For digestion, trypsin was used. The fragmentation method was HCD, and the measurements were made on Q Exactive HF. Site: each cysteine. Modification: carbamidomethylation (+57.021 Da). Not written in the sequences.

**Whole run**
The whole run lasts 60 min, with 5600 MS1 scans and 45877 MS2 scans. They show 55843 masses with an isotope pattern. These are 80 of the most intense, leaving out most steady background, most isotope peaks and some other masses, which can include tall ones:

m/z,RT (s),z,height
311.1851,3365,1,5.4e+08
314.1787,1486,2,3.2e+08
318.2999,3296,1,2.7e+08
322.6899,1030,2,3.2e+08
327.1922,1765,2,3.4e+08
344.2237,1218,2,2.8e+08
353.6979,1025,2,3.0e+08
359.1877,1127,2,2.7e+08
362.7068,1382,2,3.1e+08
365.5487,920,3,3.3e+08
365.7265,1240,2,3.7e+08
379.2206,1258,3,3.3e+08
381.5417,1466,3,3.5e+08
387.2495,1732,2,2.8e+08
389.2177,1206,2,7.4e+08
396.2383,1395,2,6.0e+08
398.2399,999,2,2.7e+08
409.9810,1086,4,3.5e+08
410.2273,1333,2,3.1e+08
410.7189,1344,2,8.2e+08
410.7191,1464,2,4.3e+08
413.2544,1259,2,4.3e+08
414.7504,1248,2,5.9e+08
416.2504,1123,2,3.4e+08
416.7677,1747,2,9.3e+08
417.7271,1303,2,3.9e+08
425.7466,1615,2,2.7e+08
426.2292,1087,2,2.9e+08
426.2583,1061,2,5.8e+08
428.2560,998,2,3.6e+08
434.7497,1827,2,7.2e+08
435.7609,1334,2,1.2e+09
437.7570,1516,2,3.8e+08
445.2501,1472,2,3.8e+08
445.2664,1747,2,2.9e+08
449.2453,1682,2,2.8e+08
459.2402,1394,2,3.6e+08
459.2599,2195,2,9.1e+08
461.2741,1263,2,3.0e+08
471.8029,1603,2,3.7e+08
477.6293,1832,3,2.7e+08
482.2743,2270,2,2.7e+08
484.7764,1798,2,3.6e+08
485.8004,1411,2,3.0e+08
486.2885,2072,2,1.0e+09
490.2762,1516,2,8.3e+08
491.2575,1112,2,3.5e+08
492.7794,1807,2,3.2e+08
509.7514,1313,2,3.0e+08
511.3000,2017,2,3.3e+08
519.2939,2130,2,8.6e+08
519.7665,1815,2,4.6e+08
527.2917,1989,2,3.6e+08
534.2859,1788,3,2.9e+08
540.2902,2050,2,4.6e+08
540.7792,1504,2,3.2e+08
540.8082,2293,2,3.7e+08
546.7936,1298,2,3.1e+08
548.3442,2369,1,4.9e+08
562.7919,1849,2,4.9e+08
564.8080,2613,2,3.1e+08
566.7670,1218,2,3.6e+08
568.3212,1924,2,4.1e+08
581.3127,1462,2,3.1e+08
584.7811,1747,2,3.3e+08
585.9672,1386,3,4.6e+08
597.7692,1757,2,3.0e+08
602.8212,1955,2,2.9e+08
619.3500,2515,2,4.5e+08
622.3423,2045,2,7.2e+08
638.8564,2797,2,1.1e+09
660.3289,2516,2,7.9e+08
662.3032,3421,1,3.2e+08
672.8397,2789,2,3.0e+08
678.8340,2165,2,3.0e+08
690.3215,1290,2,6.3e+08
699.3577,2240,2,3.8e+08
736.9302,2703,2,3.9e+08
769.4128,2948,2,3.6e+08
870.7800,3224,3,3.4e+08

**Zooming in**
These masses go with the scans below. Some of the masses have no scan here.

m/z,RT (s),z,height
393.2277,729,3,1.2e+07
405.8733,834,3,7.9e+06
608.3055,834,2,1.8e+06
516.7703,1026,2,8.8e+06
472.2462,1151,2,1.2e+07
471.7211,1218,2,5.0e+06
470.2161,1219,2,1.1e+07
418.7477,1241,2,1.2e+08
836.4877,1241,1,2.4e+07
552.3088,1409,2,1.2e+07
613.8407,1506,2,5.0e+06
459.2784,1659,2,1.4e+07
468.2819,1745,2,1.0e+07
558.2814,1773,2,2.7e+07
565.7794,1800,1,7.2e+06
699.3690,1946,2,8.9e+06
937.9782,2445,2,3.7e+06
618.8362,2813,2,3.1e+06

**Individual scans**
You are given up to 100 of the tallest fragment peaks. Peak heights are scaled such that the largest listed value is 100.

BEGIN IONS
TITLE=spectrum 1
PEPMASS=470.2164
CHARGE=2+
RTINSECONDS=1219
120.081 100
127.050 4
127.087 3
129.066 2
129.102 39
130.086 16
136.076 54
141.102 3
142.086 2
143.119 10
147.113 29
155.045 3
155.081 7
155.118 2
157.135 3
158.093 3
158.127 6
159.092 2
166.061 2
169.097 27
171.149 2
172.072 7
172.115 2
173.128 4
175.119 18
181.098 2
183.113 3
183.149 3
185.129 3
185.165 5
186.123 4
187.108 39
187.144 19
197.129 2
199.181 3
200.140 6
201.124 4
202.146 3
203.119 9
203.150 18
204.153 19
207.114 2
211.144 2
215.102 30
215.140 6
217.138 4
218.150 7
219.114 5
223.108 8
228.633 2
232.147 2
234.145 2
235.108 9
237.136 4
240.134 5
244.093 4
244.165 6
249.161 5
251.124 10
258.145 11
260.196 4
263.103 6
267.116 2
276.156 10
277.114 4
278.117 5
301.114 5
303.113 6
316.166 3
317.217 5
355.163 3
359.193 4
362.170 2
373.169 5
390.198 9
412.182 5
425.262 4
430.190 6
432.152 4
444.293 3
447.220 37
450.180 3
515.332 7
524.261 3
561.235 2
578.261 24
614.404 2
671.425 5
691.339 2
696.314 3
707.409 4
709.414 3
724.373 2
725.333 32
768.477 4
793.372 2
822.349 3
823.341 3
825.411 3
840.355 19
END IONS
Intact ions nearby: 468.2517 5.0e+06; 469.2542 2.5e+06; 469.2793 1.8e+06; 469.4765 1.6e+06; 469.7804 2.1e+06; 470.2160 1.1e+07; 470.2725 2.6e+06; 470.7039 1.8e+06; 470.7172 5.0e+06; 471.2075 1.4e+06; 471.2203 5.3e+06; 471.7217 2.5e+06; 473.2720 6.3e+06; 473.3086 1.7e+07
Plausible peptides:
- VDFMGNEK [0.99]
Fragment annotation: 120.08 (Imm-F); 129.10 (y1-H2O); 130.09 (y1-NH3); 147.11 (y1); 172.07 (int. GN); 187.11 (a2); 215.10 (b2); 235.11 (int. DF-CO); 244.09 (int. NE); 258.15 (y2-H2O); 263.10 (int. DF); 276.16 (y2); 301.11 (int. GNE); 303.11 (int. MGN); 362.17 (b3); 373.17 (y3-NH3); 390.20 (y3); 430.19 (y4-NH3); 432.15 (int. MGNE); 447.22 (y4); 450.18 (int. FMGN); 561.24 (y5-NH3); 578.26 (y5); 725.33 (y6); 822.35 (y7-H2O); 840.36 (y7)

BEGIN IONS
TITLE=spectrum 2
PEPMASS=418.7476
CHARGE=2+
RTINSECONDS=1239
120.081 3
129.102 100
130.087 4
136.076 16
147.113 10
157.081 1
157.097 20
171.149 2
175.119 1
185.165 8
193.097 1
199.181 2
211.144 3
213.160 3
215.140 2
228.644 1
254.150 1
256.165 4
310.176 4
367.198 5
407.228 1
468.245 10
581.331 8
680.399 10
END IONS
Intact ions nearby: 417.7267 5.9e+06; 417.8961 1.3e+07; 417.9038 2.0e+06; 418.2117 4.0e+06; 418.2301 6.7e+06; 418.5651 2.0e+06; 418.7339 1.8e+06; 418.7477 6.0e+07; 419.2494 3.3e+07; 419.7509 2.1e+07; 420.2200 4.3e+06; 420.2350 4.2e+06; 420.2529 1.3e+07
Plausible peptides:
- GVVLTGYK [0.99]
Fragment annotation: 129.10 (a2); 130.09 (y1-NH3); 136.08 (Imm-Y); 147.11 (y1); 157.10 (b2); 185.17 (int. VL-CO); 213.16 (int. VL); 215.14 (int. LT); 256.17 (b3); 310.18 (y2); 367.20 (y3); 468.25 (y4); 581.33 (y5); 680.40 (y6)

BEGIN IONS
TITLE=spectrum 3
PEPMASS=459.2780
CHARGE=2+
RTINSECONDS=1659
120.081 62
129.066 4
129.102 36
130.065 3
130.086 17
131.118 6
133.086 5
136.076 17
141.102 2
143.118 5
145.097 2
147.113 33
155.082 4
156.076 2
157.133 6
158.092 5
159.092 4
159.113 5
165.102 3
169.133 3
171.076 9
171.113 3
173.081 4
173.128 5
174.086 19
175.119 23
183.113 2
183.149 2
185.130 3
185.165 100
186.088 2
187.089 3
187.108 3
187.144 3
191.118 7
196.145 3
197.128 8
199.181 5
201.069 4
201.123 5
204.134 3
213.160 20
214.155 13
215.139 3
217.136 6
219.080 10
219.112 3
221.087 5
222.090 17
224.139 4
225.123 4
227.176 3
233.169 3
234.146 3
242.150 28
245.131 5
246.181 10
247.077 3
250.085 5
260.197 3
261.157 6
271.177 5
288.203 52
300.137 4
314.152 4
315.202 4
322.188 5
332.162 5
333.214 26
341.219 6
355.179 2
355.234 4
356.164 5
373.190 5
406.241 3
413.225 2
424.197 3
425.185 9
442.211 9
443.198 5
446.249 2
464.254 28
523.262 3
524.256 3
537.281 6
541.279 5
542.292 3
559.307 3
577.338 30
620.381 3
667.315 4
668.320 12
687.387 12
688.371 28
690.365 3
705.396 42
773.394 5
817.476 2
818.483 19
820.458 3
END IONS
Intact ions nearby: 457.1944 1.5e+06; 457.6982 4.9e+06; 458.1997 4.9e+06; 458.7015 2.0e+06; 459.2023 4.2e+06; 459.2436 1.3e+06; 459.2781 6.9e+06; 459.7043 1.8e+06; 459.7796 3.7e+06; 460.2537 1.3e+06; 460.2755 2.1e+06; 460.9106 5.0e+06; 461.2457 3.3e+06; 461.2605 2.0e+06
Plausible peptides:
- VLQIMSVK [0.99]
Fragment annotation: 129.10 (y1-H2O); 130.09 (y1-NH3); 147.11 (y1); 185.17 (a2); 213.16 (b2); 246.18 (y2); 314.15 (int. IMS-H2O); 315.20 (y3-H2O); 332.16 (int. IMS); 333.21 (y3); 341.22 (b3); 355.23 (int. LQI); 373.19 (int. QIM); 464.25 (y4); 577.34 (y5); 687.39 (y6-H2O); 688.37 (y6-NH3); 705.40 (y6); 818.48 (y7)

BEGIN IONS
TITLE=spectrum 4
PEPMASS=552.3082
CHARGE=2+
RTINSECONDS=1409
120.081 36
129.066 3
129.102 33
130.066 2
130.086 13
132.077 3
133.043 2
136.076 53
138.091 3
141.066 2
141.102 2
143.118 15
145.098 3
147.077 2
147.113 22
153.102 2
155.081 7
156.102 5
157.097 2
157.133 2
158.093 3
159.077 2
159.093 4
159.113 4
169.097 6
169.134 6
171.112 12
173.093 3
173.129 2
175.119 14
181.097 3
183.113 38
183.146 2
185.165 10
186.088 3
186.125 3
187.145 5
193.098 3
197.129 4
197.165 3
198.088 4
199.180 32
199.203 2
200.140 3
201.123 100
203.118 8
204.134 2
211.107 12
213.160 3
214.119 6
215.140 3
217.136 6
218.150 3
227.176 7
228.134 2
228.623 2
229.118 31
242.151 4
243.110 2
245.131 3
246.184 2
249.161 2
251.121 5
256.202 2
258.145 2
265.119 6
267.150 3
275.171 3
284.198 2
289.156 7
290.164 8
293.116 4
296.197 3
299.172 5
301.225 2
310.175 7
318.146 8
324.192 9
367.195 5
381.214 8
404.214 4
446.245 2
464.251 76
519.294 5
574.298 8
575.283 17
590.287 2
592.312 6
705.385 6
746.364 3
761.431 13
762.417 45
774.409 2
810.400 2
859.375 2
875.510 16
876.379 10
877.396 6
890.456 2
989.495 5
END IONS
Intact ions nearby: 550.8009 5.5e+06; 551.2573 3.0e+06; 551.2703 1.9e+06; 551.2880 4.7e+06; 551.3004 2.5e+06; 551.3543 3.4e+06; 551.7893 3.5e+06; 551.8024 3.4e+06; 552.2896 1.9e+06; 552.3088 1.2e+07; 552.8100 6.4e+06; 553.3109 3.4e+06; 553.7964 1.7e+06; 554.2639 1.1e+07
Plausible peptides:
- EVIGIQPGYK [0.99]
Fragment annotation: 129.10 (y1-H2O); 130.09 (y1-NH3); 136.08 (Imm-Y); 143.12 (int. IG-CO); 147.11 (y1); 155.08 (int. PG); 171.11 (int. IG); 185.17 (int. VI-CO); 201.12 (a2); 211.11 (b2-H2O); 213.16 (int. VI); 229.12 (b2); 242.15 (int. IQ); 284.20 (int. IGI); 299.17 (int. GIQ); 310.18 (y2); 318.15 (int. PGY); 324.19 (b3-H2O); 367.20 (y3); 381.21 (b4-H2O); 464.25 (y4); 575.28 (y5-NH3); 592.31 (y5); 705.39 (y6); 762.42 (y7); 875.51 (y8)

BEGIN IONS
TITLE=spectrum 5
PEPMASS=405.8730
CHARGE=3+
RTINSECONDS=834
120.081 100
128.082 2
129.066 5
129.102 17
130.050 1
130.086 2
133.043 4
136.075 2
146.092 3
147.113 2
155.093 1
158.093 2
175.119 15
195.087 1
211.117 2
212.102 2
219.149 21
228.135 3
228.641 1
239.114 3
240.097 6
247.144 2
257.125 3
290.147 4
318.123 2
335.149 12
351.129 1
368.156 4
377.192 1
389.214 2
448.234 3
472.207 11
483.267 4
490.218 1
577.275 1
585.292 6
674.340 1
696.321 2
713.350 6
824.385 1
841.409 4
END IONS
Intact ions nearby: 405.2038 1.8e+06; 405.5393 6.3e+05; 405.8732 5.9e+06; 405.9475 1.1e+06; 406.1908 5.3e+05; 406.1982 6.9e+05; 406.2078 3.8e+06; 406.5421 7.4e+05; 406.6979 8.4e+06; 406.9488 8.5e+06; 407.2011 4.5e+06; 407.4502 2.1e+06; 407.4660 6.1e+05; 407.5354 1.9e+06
Plausible peptides:
- FVQQQLHCR [0.99]
Fragment annotation: 120.08 (Imm-F); 133.04 (Imm-C(cam)); 158.09 (y1-NH3); 175.12 (y1); 219.15 (a2); 228.14 (int. VQ); 247.14 (b2); 257.13 (int. QQ); 318.12 (y2-NH3); 335.15 (y2); 472.21 (y3); 585.29 (y4); 696.32 (y5-NH3); 713.35 (y5); 824.39 (y6-NH3); 841.41 (y6)

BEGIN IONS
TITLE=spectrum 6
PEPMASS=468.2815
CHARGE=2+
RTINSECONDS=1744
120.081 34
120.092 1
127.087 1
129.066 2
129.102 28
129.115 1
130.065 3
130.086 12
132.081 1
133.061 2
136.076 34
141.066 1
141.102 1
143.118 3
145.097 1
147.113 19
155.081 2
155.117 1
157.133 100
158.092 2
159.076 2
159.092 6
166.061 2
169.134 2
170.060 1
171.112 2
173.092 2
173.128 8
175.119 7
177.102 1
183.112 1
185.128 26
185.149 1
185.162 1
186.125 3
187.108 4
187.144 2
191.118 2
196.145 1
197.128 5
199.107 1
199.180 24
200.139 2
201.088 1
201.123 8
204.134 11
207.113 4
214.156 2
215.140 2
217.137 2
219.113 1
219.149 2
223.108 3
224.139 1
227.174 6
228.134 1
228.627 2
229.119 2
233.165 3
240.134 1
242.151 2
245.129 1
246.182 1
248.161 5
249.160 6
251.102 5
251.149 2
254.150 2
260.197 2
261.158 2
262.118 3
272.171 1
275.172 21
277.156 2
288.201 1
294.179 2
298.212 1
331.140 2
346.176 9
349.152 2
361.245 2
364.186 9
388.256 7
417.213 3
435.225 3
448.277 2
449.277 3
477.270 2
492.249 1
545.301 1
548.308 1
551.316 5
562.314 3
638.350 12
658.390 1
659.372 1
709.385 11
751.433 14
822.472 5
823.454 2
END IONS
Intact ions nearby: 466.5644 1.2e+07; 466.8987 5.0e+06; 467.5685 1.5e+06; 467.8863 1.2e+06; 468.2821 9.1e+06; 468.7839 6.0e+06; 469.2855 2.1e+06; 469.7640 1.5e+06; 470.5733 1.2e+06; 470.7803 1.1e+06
Plausible peptides:
- AILSYIAGK [0.99]
Fragment annotation: 129.07 (int. AG); 129.10 (y1-H2O); 130.09 (y1-NH3); 136.08 (Imm-Y); 147.11 (y1); 157.13 (a2); 173.13 (int. LS-CO); 183.11 (int. LS-H2O); 185.13 (b2); 186.13 (y2-H2O); 187.11 (y2-NH3); 199.18 (int. IL-CO); 201.12 (int. LS); 204.13 (y2); 223.11 (int. SY-CO); 227.17 (int. IL); 242.15 (int. IAG); 249.16 (int. YI-CO); 251.10 (int. SY); 275.17 (y3); 277.16 (int. YI); 298.21 (b3); 346.18 (int. LSY-H2O); 364.19 (int. LSY); 388.26 (y4); 435.23 (int. SYIA); 477.27 (int. ILSY); 548.31 (b5); 551.32 (y5); 638.35 (y6); 751.43 (y7)

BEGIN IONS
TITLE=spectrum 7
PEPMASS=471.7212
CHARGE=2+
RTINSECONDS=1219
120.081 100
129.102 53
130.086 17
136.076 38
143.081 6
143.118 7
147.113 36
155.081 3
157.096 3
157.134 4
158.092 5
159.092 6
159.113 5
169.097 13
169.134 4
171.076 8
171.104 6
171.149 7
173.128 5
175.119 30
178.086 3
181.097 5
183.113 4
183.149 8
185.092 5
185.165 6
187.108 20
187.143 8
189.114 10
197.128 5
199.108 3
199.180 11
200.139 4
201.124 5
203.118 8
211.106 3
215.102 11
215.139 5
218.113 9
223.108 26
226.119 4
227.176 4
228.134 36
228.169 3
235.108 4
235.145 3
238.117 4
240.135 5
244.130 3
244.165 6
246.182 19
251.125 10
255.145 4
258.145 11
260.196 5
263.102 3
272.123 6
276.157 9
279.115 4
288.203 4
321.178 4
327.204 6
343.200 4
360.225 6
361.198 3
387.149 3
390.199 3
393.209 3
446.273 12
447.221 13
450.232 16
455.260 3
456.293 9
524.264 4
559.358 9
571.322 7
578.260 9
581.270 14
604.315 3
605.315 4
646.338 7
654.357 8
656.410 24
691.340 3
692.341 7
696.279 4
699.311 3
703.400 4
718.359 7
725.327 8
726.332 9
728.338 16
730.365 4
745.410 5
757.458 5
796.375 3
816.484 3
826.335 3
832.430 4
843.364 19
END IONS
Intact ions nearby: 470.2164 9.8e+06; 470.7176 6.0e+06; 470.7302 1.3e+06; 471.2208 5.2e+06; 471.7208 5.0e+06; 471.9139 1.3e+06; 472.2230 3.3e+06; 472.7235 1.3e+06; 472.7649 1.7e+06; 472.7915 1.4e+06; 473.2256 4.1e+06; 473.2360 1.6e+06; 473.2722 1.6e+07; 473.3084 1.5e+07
Plausible peptides:
- VDFMGNEK as its M+3 isotope [0.99]
Fragment annotation: 120.08 (Imm-F); 129.10 (y1-H2O); 130.09 (y1-NH3); 147.11 (y1); 187.11 (a2); 215.10 (b2); 258.15 (y2-H2O); 276.16 (y2); 390.20 (y3); 447.22 (y4); 578.26 (y5); 725.33 (y6); 726.33 (y6 iso1)

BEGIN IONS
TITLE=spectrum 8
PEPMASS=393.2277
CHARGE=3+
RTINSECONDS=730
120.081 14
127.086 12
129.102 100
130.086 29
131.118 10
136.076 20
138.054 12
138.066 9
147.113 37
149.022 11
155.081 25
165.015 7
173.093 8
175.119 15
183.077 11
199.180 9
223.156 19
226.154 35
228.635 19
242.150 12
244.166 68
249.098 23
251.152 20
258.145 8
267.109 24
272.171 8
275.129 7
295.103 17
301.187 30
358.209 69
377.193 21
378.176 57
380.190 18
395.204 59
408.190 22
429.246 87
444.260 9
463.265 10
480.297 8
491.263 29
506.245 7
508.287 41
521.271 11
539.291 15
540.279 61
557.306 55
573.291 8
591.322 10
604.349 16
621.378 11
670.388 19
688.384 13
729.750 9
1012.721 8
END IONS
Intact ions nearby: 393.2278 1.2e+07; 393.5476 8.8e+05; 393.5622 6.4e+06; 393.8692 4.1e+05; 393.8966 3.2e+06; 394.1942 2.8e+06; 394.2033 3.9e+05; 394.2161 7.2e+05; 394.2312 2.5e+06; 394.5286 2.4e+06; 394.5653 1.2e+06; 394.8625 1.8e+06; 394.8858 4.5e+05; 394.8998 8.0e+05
Plausible peptides:
- KEHILQAGGPK [0.99]
Fragment annotation: 127.09 (int. GP-CO); 129.10 (y1-H2O); 130.09 (y1-NH3); 147.11 (y1); 155.08 (int. GP); 223.16 (int. HI-CO); 226.15 (y2-H2O); 242.15 (int. LQ); 244.17 (y2); 249.10 (int. EH-H2O); 251.15 (int. HI); 258.15 (b2); 267.11 (int. EH); 301.19 (y3); 358.21 (y4); 377.19 (b3-H2O); 378.18 (b3-NH3); 380.19 (int. EHI); 395.20 (b3); 429.25 (y5); 480.30 (a4); 491.26 (b4-NH3); 508.29 (b4); 540.28 (y6-NH3); 557.31 (y6); 604.35 (b5-NH3); 621.38 (b5); 670.39 (y7)

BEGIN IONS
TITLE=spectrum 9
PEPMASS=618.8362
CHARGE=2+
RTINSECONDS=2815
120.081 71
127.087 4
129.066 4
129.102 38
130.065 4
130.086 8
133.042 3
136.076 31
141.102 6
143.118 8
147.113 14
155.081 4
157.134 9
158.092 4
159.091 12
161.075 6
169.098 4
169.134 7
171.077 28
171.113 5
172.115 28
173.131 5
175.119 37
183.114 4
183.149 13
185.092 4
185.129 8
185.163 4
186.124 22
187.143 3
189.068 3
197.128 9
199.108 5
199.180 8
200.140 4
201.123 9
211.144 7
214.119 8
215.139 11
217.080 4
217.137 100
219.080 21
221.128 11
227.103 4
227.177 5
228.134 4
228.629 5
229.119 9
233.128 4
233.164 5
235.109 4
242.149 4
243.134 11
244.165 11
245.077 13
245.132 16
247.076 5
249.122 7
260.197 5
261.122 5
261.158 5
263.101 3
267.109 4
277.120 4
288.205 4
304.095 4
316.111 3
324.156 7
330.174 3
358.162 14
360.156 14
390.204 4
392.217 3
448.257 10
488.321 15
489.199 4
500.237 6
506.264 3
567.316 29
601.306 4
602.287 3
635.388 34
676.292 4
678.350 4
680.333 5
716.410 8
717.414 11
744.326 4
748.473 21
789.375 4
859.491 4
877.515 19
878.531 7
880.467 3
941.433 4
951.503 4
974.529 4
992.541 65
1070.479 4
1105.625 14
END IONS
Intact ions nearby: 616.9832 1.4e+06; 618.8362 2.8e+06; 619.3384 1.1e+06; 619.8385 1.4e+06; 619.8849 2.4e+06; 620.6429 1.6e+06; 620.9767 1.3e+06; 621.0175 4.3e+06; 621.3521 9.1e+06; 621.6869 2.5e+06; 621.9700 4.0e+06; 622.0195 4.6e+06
Plausible peptides:
- IMEDLFSLIR [0.65]
- IMDELFSLIR [0.35]
Fragment annotation under the best match: 120.08 (Imm-F); 158.09 (y1-NH3); 175.12 (y1); 217.14 (a2); 245.13 (b2); 288.21 (y2); 358.16 (int. EDL); 488.32 (y4); 489.20 (b4); 602.29 (b5); 635.39 (y5); 748.47 (y6); 974.53 (y8-H2O); 992.54 (y8)

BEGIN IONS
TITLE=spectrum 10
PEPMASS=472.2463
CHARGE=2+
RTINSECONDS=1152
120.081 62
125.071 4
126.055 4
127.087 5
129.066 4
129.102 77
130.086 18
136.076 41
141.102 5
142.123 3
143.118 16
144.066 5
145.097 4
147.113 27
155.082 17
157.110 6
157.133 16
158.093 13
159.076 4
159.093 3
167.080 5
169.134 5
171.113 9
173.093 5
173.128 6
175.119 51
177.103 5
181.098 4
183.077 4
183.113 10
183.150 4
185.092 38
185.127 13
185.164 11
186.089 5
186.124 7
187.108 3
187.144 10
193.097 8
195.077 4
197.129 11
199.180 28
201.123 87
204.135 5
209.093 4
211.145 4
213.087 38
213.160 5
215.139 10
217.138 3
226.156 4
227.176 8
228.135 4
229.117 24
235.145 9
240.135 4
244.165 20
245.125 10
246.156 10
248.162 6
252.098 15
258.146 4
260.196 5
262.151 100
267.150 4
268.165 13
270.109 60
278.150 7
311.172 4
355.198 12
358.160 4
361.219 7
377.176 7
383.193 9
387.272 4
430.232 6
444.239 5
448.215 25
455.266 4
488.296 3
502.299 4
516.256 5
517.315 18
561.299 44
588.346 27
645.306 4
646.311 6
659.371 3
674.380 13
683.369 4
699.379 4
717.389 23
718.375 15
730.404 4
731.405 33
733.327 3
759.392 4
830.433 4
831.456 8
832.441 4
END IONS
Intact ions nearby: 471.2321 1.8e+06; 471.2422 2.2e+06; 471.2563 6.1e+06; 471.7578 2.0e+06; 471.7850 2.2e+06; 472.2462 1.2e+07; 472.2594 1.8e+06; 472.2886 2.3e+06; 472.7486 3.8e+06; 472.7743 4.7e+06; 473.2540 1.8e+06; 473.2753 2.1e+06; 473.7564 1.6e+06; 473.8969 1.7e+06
Plausible peptides:
- DPGLIADSR [0.99]
Fragment annotation: 157.11 (y1-H2O); 158.09 (y1-NH3); 175.12 (y1); 185.09 (a2); 195.08 (b2-H2O); 213.09 (b2); 245.13 (y2-NH3); 252.10 (b3-H2O); 262.15 (y2); 268.17 (int. PGL); 270.11 (b3); 355.20 (a4); 377.18 (y3); 383.19 (b4); 448.22 (y4); 561.30 (y5); 674.38 (y6); 731.41 (y7)

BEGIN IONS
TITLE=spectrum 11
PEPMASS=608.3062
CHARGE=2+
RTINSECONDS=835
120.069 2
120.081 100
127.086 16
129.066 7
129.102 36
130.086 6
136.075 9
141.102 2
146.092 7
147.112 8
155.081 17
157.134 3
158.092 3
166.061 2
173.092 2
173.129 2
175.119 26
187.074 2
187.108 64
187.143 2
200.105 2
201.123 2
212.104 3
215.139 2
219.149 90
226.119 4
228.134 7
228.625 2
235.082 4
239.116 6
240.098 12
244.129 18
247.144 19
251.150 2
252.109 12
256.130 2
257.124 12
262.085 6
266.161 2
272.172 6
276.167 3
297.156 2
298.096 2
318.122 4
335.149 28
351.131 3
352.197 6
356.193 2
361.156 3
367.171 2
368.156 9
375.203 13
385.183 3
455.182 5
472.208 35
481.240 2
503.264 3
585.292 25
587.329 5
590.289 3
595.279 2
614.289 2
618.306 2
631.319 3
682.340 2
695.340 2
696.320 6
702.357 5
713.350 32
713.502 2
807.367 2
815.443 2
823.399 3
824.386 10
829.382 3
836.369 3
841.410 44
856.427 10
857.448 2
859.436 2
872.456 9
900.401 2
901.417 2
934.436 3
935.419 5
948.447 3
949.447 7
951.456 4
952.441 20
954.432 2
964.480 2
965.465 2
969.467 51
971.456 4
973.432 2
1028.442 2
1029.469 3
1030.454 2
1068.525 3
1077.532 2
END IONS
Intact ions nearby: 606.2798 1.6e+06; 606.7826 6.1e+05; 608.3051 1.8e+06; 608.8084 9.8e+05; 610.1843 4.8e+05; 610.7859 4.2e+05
The same neutral mass as scan 5, at another charge and at about the same time. Recurring here: scan 5's b2, y1, y2, y3, y4, y5 and y6.
Plausible peptides:
- FVQQQLHCR [0.99]
Fragment annotation: 120.08 (Imm-F); 158.09 (y1-NH3); 175.12 (y1); 219.15 (a2); 228.13 (int. VQ); 247.14 (b2); 251.15 (int. LH); 257.12 (int. QQ); 298.10 (int. HC); 318.12 (y2-NH3); 335.15 (y2); 356.19 (int. VQQ); 375.20 (b3); 385.18 (int. QQQ); 455.18 (y3-NH3); 472.21 (y3); 503.26 (b4); 585.29 (y4); 614.29 (b5-NH3); 631.32 (b5); 696.32 (y5-NH3); 713.35 (y5); 824.39 (y6-NH3); 841.41 (y6); 952.44 (y7-NH3); 969.47 (y7)

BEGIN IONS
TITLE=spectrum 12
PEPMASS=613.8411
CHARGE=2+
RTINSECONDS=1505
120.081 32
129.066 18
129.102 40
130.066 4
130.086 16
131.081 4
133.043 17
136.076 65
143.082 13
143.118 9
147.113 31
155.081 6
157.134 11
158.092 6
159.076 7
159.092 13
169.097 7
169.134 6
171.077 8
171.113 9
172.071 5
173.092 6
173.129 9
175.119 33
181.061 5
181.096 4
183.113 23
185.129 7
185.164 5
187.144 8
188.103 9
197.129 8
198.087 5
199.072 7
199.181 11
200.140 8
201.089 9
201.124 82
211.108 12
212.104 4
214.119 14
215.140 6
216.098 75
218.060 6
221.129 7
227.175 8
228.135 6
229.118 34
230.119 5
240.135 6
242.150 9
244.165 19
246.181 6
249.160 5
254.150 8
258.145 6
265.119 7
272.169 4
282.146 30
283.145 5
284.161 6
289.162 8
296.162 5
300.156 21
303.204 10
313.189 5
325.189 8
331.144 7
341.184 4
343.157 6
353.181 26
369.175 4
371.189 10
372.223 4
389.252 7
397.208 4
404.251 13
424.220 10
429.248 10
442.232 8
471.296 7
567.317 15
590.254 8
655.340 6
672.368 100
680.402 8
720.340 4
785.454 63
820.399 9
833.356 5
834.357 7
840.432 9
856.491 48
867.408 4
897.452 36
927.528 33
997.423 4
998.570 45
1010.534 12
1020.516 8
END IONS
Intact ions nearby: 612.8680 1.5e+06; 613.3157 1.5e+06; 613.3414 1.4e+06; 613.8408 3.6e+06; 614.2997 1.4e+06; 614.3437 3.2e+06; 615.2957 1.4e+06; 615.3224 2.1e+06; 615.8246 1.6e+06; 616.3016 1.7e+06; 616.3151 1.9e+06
Plausible peptides:
- EVAAALGPETIR [0.99]
Fragment annotation: 158.09 (y1-NH3); 175.12 (y1); 201.12 (a2); 211.11 (b2-H2O); 214.12 (int. AAA); 229.12 (b2); 242.15 (int. VAA); 282.15 (b3-H2O); 300.16 (b3); 313.19 (int. VAAA); 353.18 (b4-H2O); 371.19 (b4); 372.22 (y3-NH3); 389.25 (y3); 397.21 (int. LGPE); 424.22 (b5-H2O); 442.23 (b5); 655.34 (y6-NH3); 672.37 (y6); 785.45 (y7); 856.49 (y8); 927.53 (y9); 998.57 (y10)

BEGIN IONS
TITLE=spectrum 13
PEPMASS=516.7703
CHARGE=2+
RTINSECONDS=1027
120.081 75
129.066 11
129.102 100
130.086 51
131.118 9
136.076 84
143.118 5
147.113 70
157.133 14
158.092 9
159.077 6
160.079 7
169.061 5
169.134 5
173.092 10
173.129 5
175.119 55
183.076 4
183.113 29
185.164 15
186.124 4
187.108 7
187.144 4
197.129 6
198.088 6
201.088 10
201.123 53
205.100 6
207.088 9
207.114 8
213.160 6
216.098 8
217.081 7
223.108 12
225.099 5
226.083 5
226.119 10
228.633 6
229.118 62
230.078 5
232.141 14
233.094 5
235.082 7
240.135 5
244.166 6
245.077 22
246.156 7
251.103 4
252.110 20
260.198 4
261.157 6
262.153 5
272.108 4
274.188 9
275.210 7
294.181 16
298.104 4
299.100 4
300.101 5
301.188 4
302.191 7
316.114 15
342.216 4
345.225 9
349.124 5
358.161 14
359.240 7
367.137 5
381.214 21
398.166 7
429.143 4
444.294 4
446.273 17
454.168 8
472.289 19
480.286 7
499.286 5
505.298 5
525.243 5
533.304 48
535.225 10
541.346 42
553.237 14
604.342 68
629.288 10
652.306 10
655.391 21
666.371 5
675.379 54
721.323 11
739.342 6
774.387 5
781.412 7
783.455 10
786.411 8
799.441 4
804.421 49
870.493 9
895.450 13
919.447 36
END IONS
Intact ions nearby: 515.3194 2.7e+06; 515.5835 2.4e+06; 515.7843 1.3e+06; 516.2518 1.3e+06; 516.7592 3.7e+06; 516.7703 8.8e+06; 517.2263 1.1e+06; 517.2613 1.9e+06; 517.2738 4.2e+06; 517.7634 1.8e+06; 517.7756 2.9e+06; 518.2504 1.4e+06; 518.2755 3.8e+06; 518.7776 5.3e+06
Plausible peptides:
- LDEAASSLAR [0.99]
Fragment annotation: 158.09 (y1-NH3); 175.12 (y1); 201.12 (a2); 229.12 (b2); 246.16 (y2); 298.10 (int. DEA-H2O); 316.11 (int. DEA); 342.22 (y3-NH3); 358.16 (b3); 359.24 (y3); 446.27 (y4); 533.30 (y5); 604.34 (y6); 675.38 (y7); 786.41 (y8-H2O); 804.42 (y8); 919.45 (y9)

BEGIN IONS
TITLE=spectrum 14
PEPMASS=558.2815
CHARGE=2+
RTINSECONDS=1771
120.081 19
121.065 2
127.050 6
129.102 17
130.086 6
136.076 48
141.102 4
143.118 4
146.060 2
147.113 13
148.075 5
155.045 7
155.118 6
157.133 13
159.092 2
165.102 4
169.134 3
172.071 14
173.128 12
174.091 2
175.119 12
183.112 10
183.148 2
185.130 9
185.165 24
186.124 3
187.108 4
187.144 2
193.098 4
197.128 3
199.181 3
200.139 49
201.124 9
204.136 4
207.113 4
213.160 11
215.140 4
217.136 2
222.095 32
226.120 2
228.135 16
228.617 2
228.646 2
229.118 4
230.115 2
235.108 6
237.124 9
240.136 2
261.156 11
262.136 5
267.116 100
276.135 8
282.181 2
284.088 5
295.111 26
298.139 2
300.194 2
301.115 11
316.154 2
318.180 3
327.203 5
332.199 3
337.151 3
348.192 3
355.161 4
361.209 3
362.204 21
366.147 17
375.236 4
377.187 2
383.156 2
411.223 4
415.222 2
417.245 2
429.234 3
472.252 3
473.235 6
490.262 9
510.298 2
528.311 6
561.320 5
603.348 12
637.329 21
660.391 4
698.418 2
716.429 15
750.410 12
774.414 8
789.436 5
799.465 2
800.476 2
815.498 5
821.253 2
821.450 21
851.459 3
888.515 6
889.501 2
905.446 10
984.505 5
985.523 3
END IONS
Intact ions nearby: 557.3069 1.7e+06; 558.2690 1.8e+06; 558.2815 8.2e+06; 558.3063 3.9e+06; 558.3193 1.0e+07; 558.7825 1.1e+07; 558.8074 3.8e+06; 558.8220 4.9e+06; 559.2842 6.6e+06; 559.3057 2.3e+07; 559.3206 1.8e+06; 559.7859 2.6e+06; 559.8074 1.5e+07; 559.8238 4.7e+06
Plausible peptides:
- MYAIFQTGGK [0.99]
Fragment annotation: 120.08 (Imm-F); 129.10 (y1-H2O); 130.09 (y1-NH3); 136.08 (Imm-Y); 147.11 (y1); 157.13 (int. AI-CO); 185.13 (int. AI); 186.12 (y2-H2O); 187.11 (y2-NH3); 204.14 (y2); 207.11 (int. YA-CO); 230.12 (int. QT); 235.11 (int. YA); 237.12 (y5-NH3^2+); 261.16 (y3); 267.12 (a2); 276.14 (int. FQ); 295.11 (b2); 332.20 (int. AIF); 348.19 (int. YAI); 362.20 (y4); 366.15 (b3); 472.25 (y5-H2O); 473.24 (y5-NH3); 490.26 (y5); 637.33 (y6); 750.41 (y7); 821.45 (y8); 984.51 (y9)
Likely also present: GNEVISVLER (2+, m/z 558.31): 172.07 (b2); 175.12 (y1); 301.12 (b3); 417.25 (y3); 603.35 (y5); 716.43 (y6); 815.50 (y7)

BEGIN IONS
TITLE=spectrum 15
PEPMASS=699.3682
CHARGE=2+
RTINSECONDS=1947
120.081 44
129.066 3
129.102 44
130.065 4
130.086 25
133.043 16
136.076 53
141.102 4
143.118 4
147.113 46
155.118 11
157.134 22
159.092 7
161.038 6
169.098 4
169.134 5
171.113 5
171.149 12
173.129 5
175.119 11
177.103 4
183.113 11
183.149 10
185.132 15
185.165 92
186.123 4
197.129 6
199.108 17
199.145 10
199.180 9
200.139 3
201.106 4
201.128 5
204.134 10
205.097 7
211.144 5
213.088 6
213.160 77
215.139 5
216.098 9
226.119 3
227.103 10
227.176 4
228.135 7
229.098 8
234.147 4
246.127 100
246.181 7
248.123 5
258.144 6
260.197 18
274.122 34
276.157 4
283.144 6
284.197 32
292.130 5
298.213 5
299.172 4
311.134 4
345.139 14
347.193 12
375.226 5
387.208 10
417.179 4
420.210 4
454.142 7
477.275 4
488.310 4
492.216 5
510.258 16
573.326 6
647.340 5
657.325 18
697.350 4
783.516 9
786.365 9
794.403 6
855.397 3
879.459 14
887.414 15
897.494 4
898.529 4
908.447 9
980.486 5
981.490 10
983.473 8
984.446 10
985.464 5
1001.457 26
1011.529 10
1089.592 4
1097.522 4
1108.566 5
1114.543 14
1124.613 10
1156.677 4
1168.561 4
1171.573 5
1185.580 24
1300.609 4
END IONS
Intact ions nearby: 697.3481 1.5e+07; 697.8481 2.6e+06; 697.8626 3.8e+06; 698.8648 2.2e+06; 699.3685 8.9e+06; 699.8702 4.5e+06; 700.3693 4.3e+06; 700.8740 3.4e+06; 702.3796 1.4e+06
Plausible peptides:
- VLALNTEFYAEK [0.99]
Fragment annotation: 120.08 (Imm-F); 129.10 (y1-H2O); 130.09 (y1-NH3); 136.08 (Imm-Y); 147.11 (y1); 185.17 (a2); 200.14 (int. LN-CO); 213.16 (b2); 216.10 (int. NT); 228.14 (int. LN); 258.14 (y2-H2O); 276.16 (y2); 284.20 (b3); 298.21 (int. LAL); 299.17 (int. ALN); 345.14 (int. NTE); 347.19 (y3); 510.26 (y4); 657.33 (y5); 786.37 (y6); 887.41 (y7); 1001.46 (y8); 1097.52 (y9-NH3); 1114.54 (y9); 1168.56 (y10-NH3); 1185.58 (y10)
Likely also present: FGSSLNFNLGESK (2+, m/z 700.35): 205.10 (b2); 234.15 (y2); 292.13 (b3); 420.21 (y4); 647.34 (y6); 794.40 (y7); 908.45 (y8); 980.49 (b9); 1108.57 (y10)

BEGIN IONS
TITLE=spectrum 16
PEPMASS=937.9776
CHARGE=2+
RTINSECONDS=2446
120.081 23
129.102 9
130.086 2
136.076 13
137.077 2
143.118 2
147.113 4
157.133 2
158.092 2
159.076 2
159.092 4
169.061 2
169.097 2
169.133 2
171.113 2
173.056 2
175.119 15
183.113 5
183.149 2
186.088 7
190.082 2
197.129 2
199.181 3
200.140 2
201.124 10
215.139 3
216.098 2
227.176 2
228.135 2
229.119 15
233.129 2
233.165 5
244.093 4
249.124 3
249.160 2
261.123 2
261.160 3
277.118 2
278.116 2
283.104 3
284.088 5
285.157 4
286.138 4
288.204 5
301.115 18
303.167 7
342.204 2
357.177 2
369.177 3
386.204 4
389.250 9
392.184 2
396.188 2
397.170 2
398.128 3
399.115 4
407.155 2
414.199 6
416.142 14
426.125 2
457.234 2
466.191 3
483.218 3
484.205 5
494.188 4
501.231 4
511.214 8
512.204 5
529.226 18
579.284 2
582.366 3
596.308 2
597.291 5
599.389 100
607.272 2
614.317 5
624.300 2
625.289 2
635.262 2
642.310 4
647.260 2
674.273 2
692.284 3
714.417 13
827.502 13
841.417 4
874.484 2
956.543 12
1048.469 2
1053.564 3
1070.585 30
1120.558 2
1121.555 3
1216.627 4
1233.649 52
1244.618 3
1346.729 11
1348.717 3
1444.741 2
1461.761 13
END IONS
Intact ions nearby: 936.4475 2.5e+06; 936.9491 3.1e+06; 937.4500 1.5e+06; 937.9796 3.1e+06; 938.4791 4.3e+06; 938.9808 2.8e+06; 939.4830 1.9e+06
Plausible peptides:
- LDGQDIYNELDPITLR [0.99]
Fragment annotation: 136.08 (Imm-Y); 158.09 (y1-NH3); 173.06 (int. DG); 175.12 (y1); 186.09 (int. GQ); 197.13 (int. IT-H2O); 201.12 (a2); 215.14 (int. IT); 216.10 (int. QD-CO); 229.12 (b2); 244.09 (int. QD); 278.12 (int. YN); 286.14 (b3); 288.20 (y2); 301.12 (int. DGQ); 357.18 (int. QDI); 386.20 (a4); 389.25 (y3); 392.18 (int. DIY); 396.19 (b4-H2O); 397.17 (b4-NH3); 407.16 (int. YNE); 414.20 (b4); 416.14 (int. DGQD); 501.23 (a5); 511.21 (b5-H2O); 512.20 (b5-NH3); 529.23 (b5); 582.37 (y5-NH3); 599.39 (y5); 614.32 (a6); 624.30 (b6-H2O); 625.29 (b6-NH3); 642.31 (b6); 714.42 (y6); 827.50 (y7); 956.54 (y8); 1048.47 (b9); 1053.56 (y9-NH3); 1070.59 (y9); 1216.63 (y10-NH3); 1233.65 (y10); 1346.73 (y11); 1444.74 (y12-NH3); 1461.76 (y12)

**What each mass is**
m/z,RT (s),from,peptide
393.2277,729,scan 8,KEHILQAGGPK
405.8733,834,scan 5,FVQQQLHCR
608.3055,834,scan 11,FVQQQLHCR
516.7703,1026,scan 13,LDEAASSLAR
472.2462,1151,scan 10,DPGLIADSR
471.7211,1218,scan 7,VDFMGNEK as its M+3 isotope
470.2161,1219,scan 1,VDFMGNEK
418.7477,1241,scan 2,GVVLTGYK
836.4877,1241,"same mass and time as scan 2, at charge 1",GVVLTGYK
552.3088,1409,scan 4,EVIGIQPGYK
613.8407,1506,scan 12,EVAAALGPETIR
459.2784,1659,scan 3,VLQIMSVK
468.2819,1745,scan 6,AILSYIAGK
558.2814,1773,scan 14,MYAIFQTGGK
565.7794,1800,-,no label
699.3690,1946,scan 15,VLALNTEFYAEK
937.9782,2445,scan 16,LDGQDIYNELDPITLR
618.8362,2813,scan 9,IMEDLFSLIR (uncertain)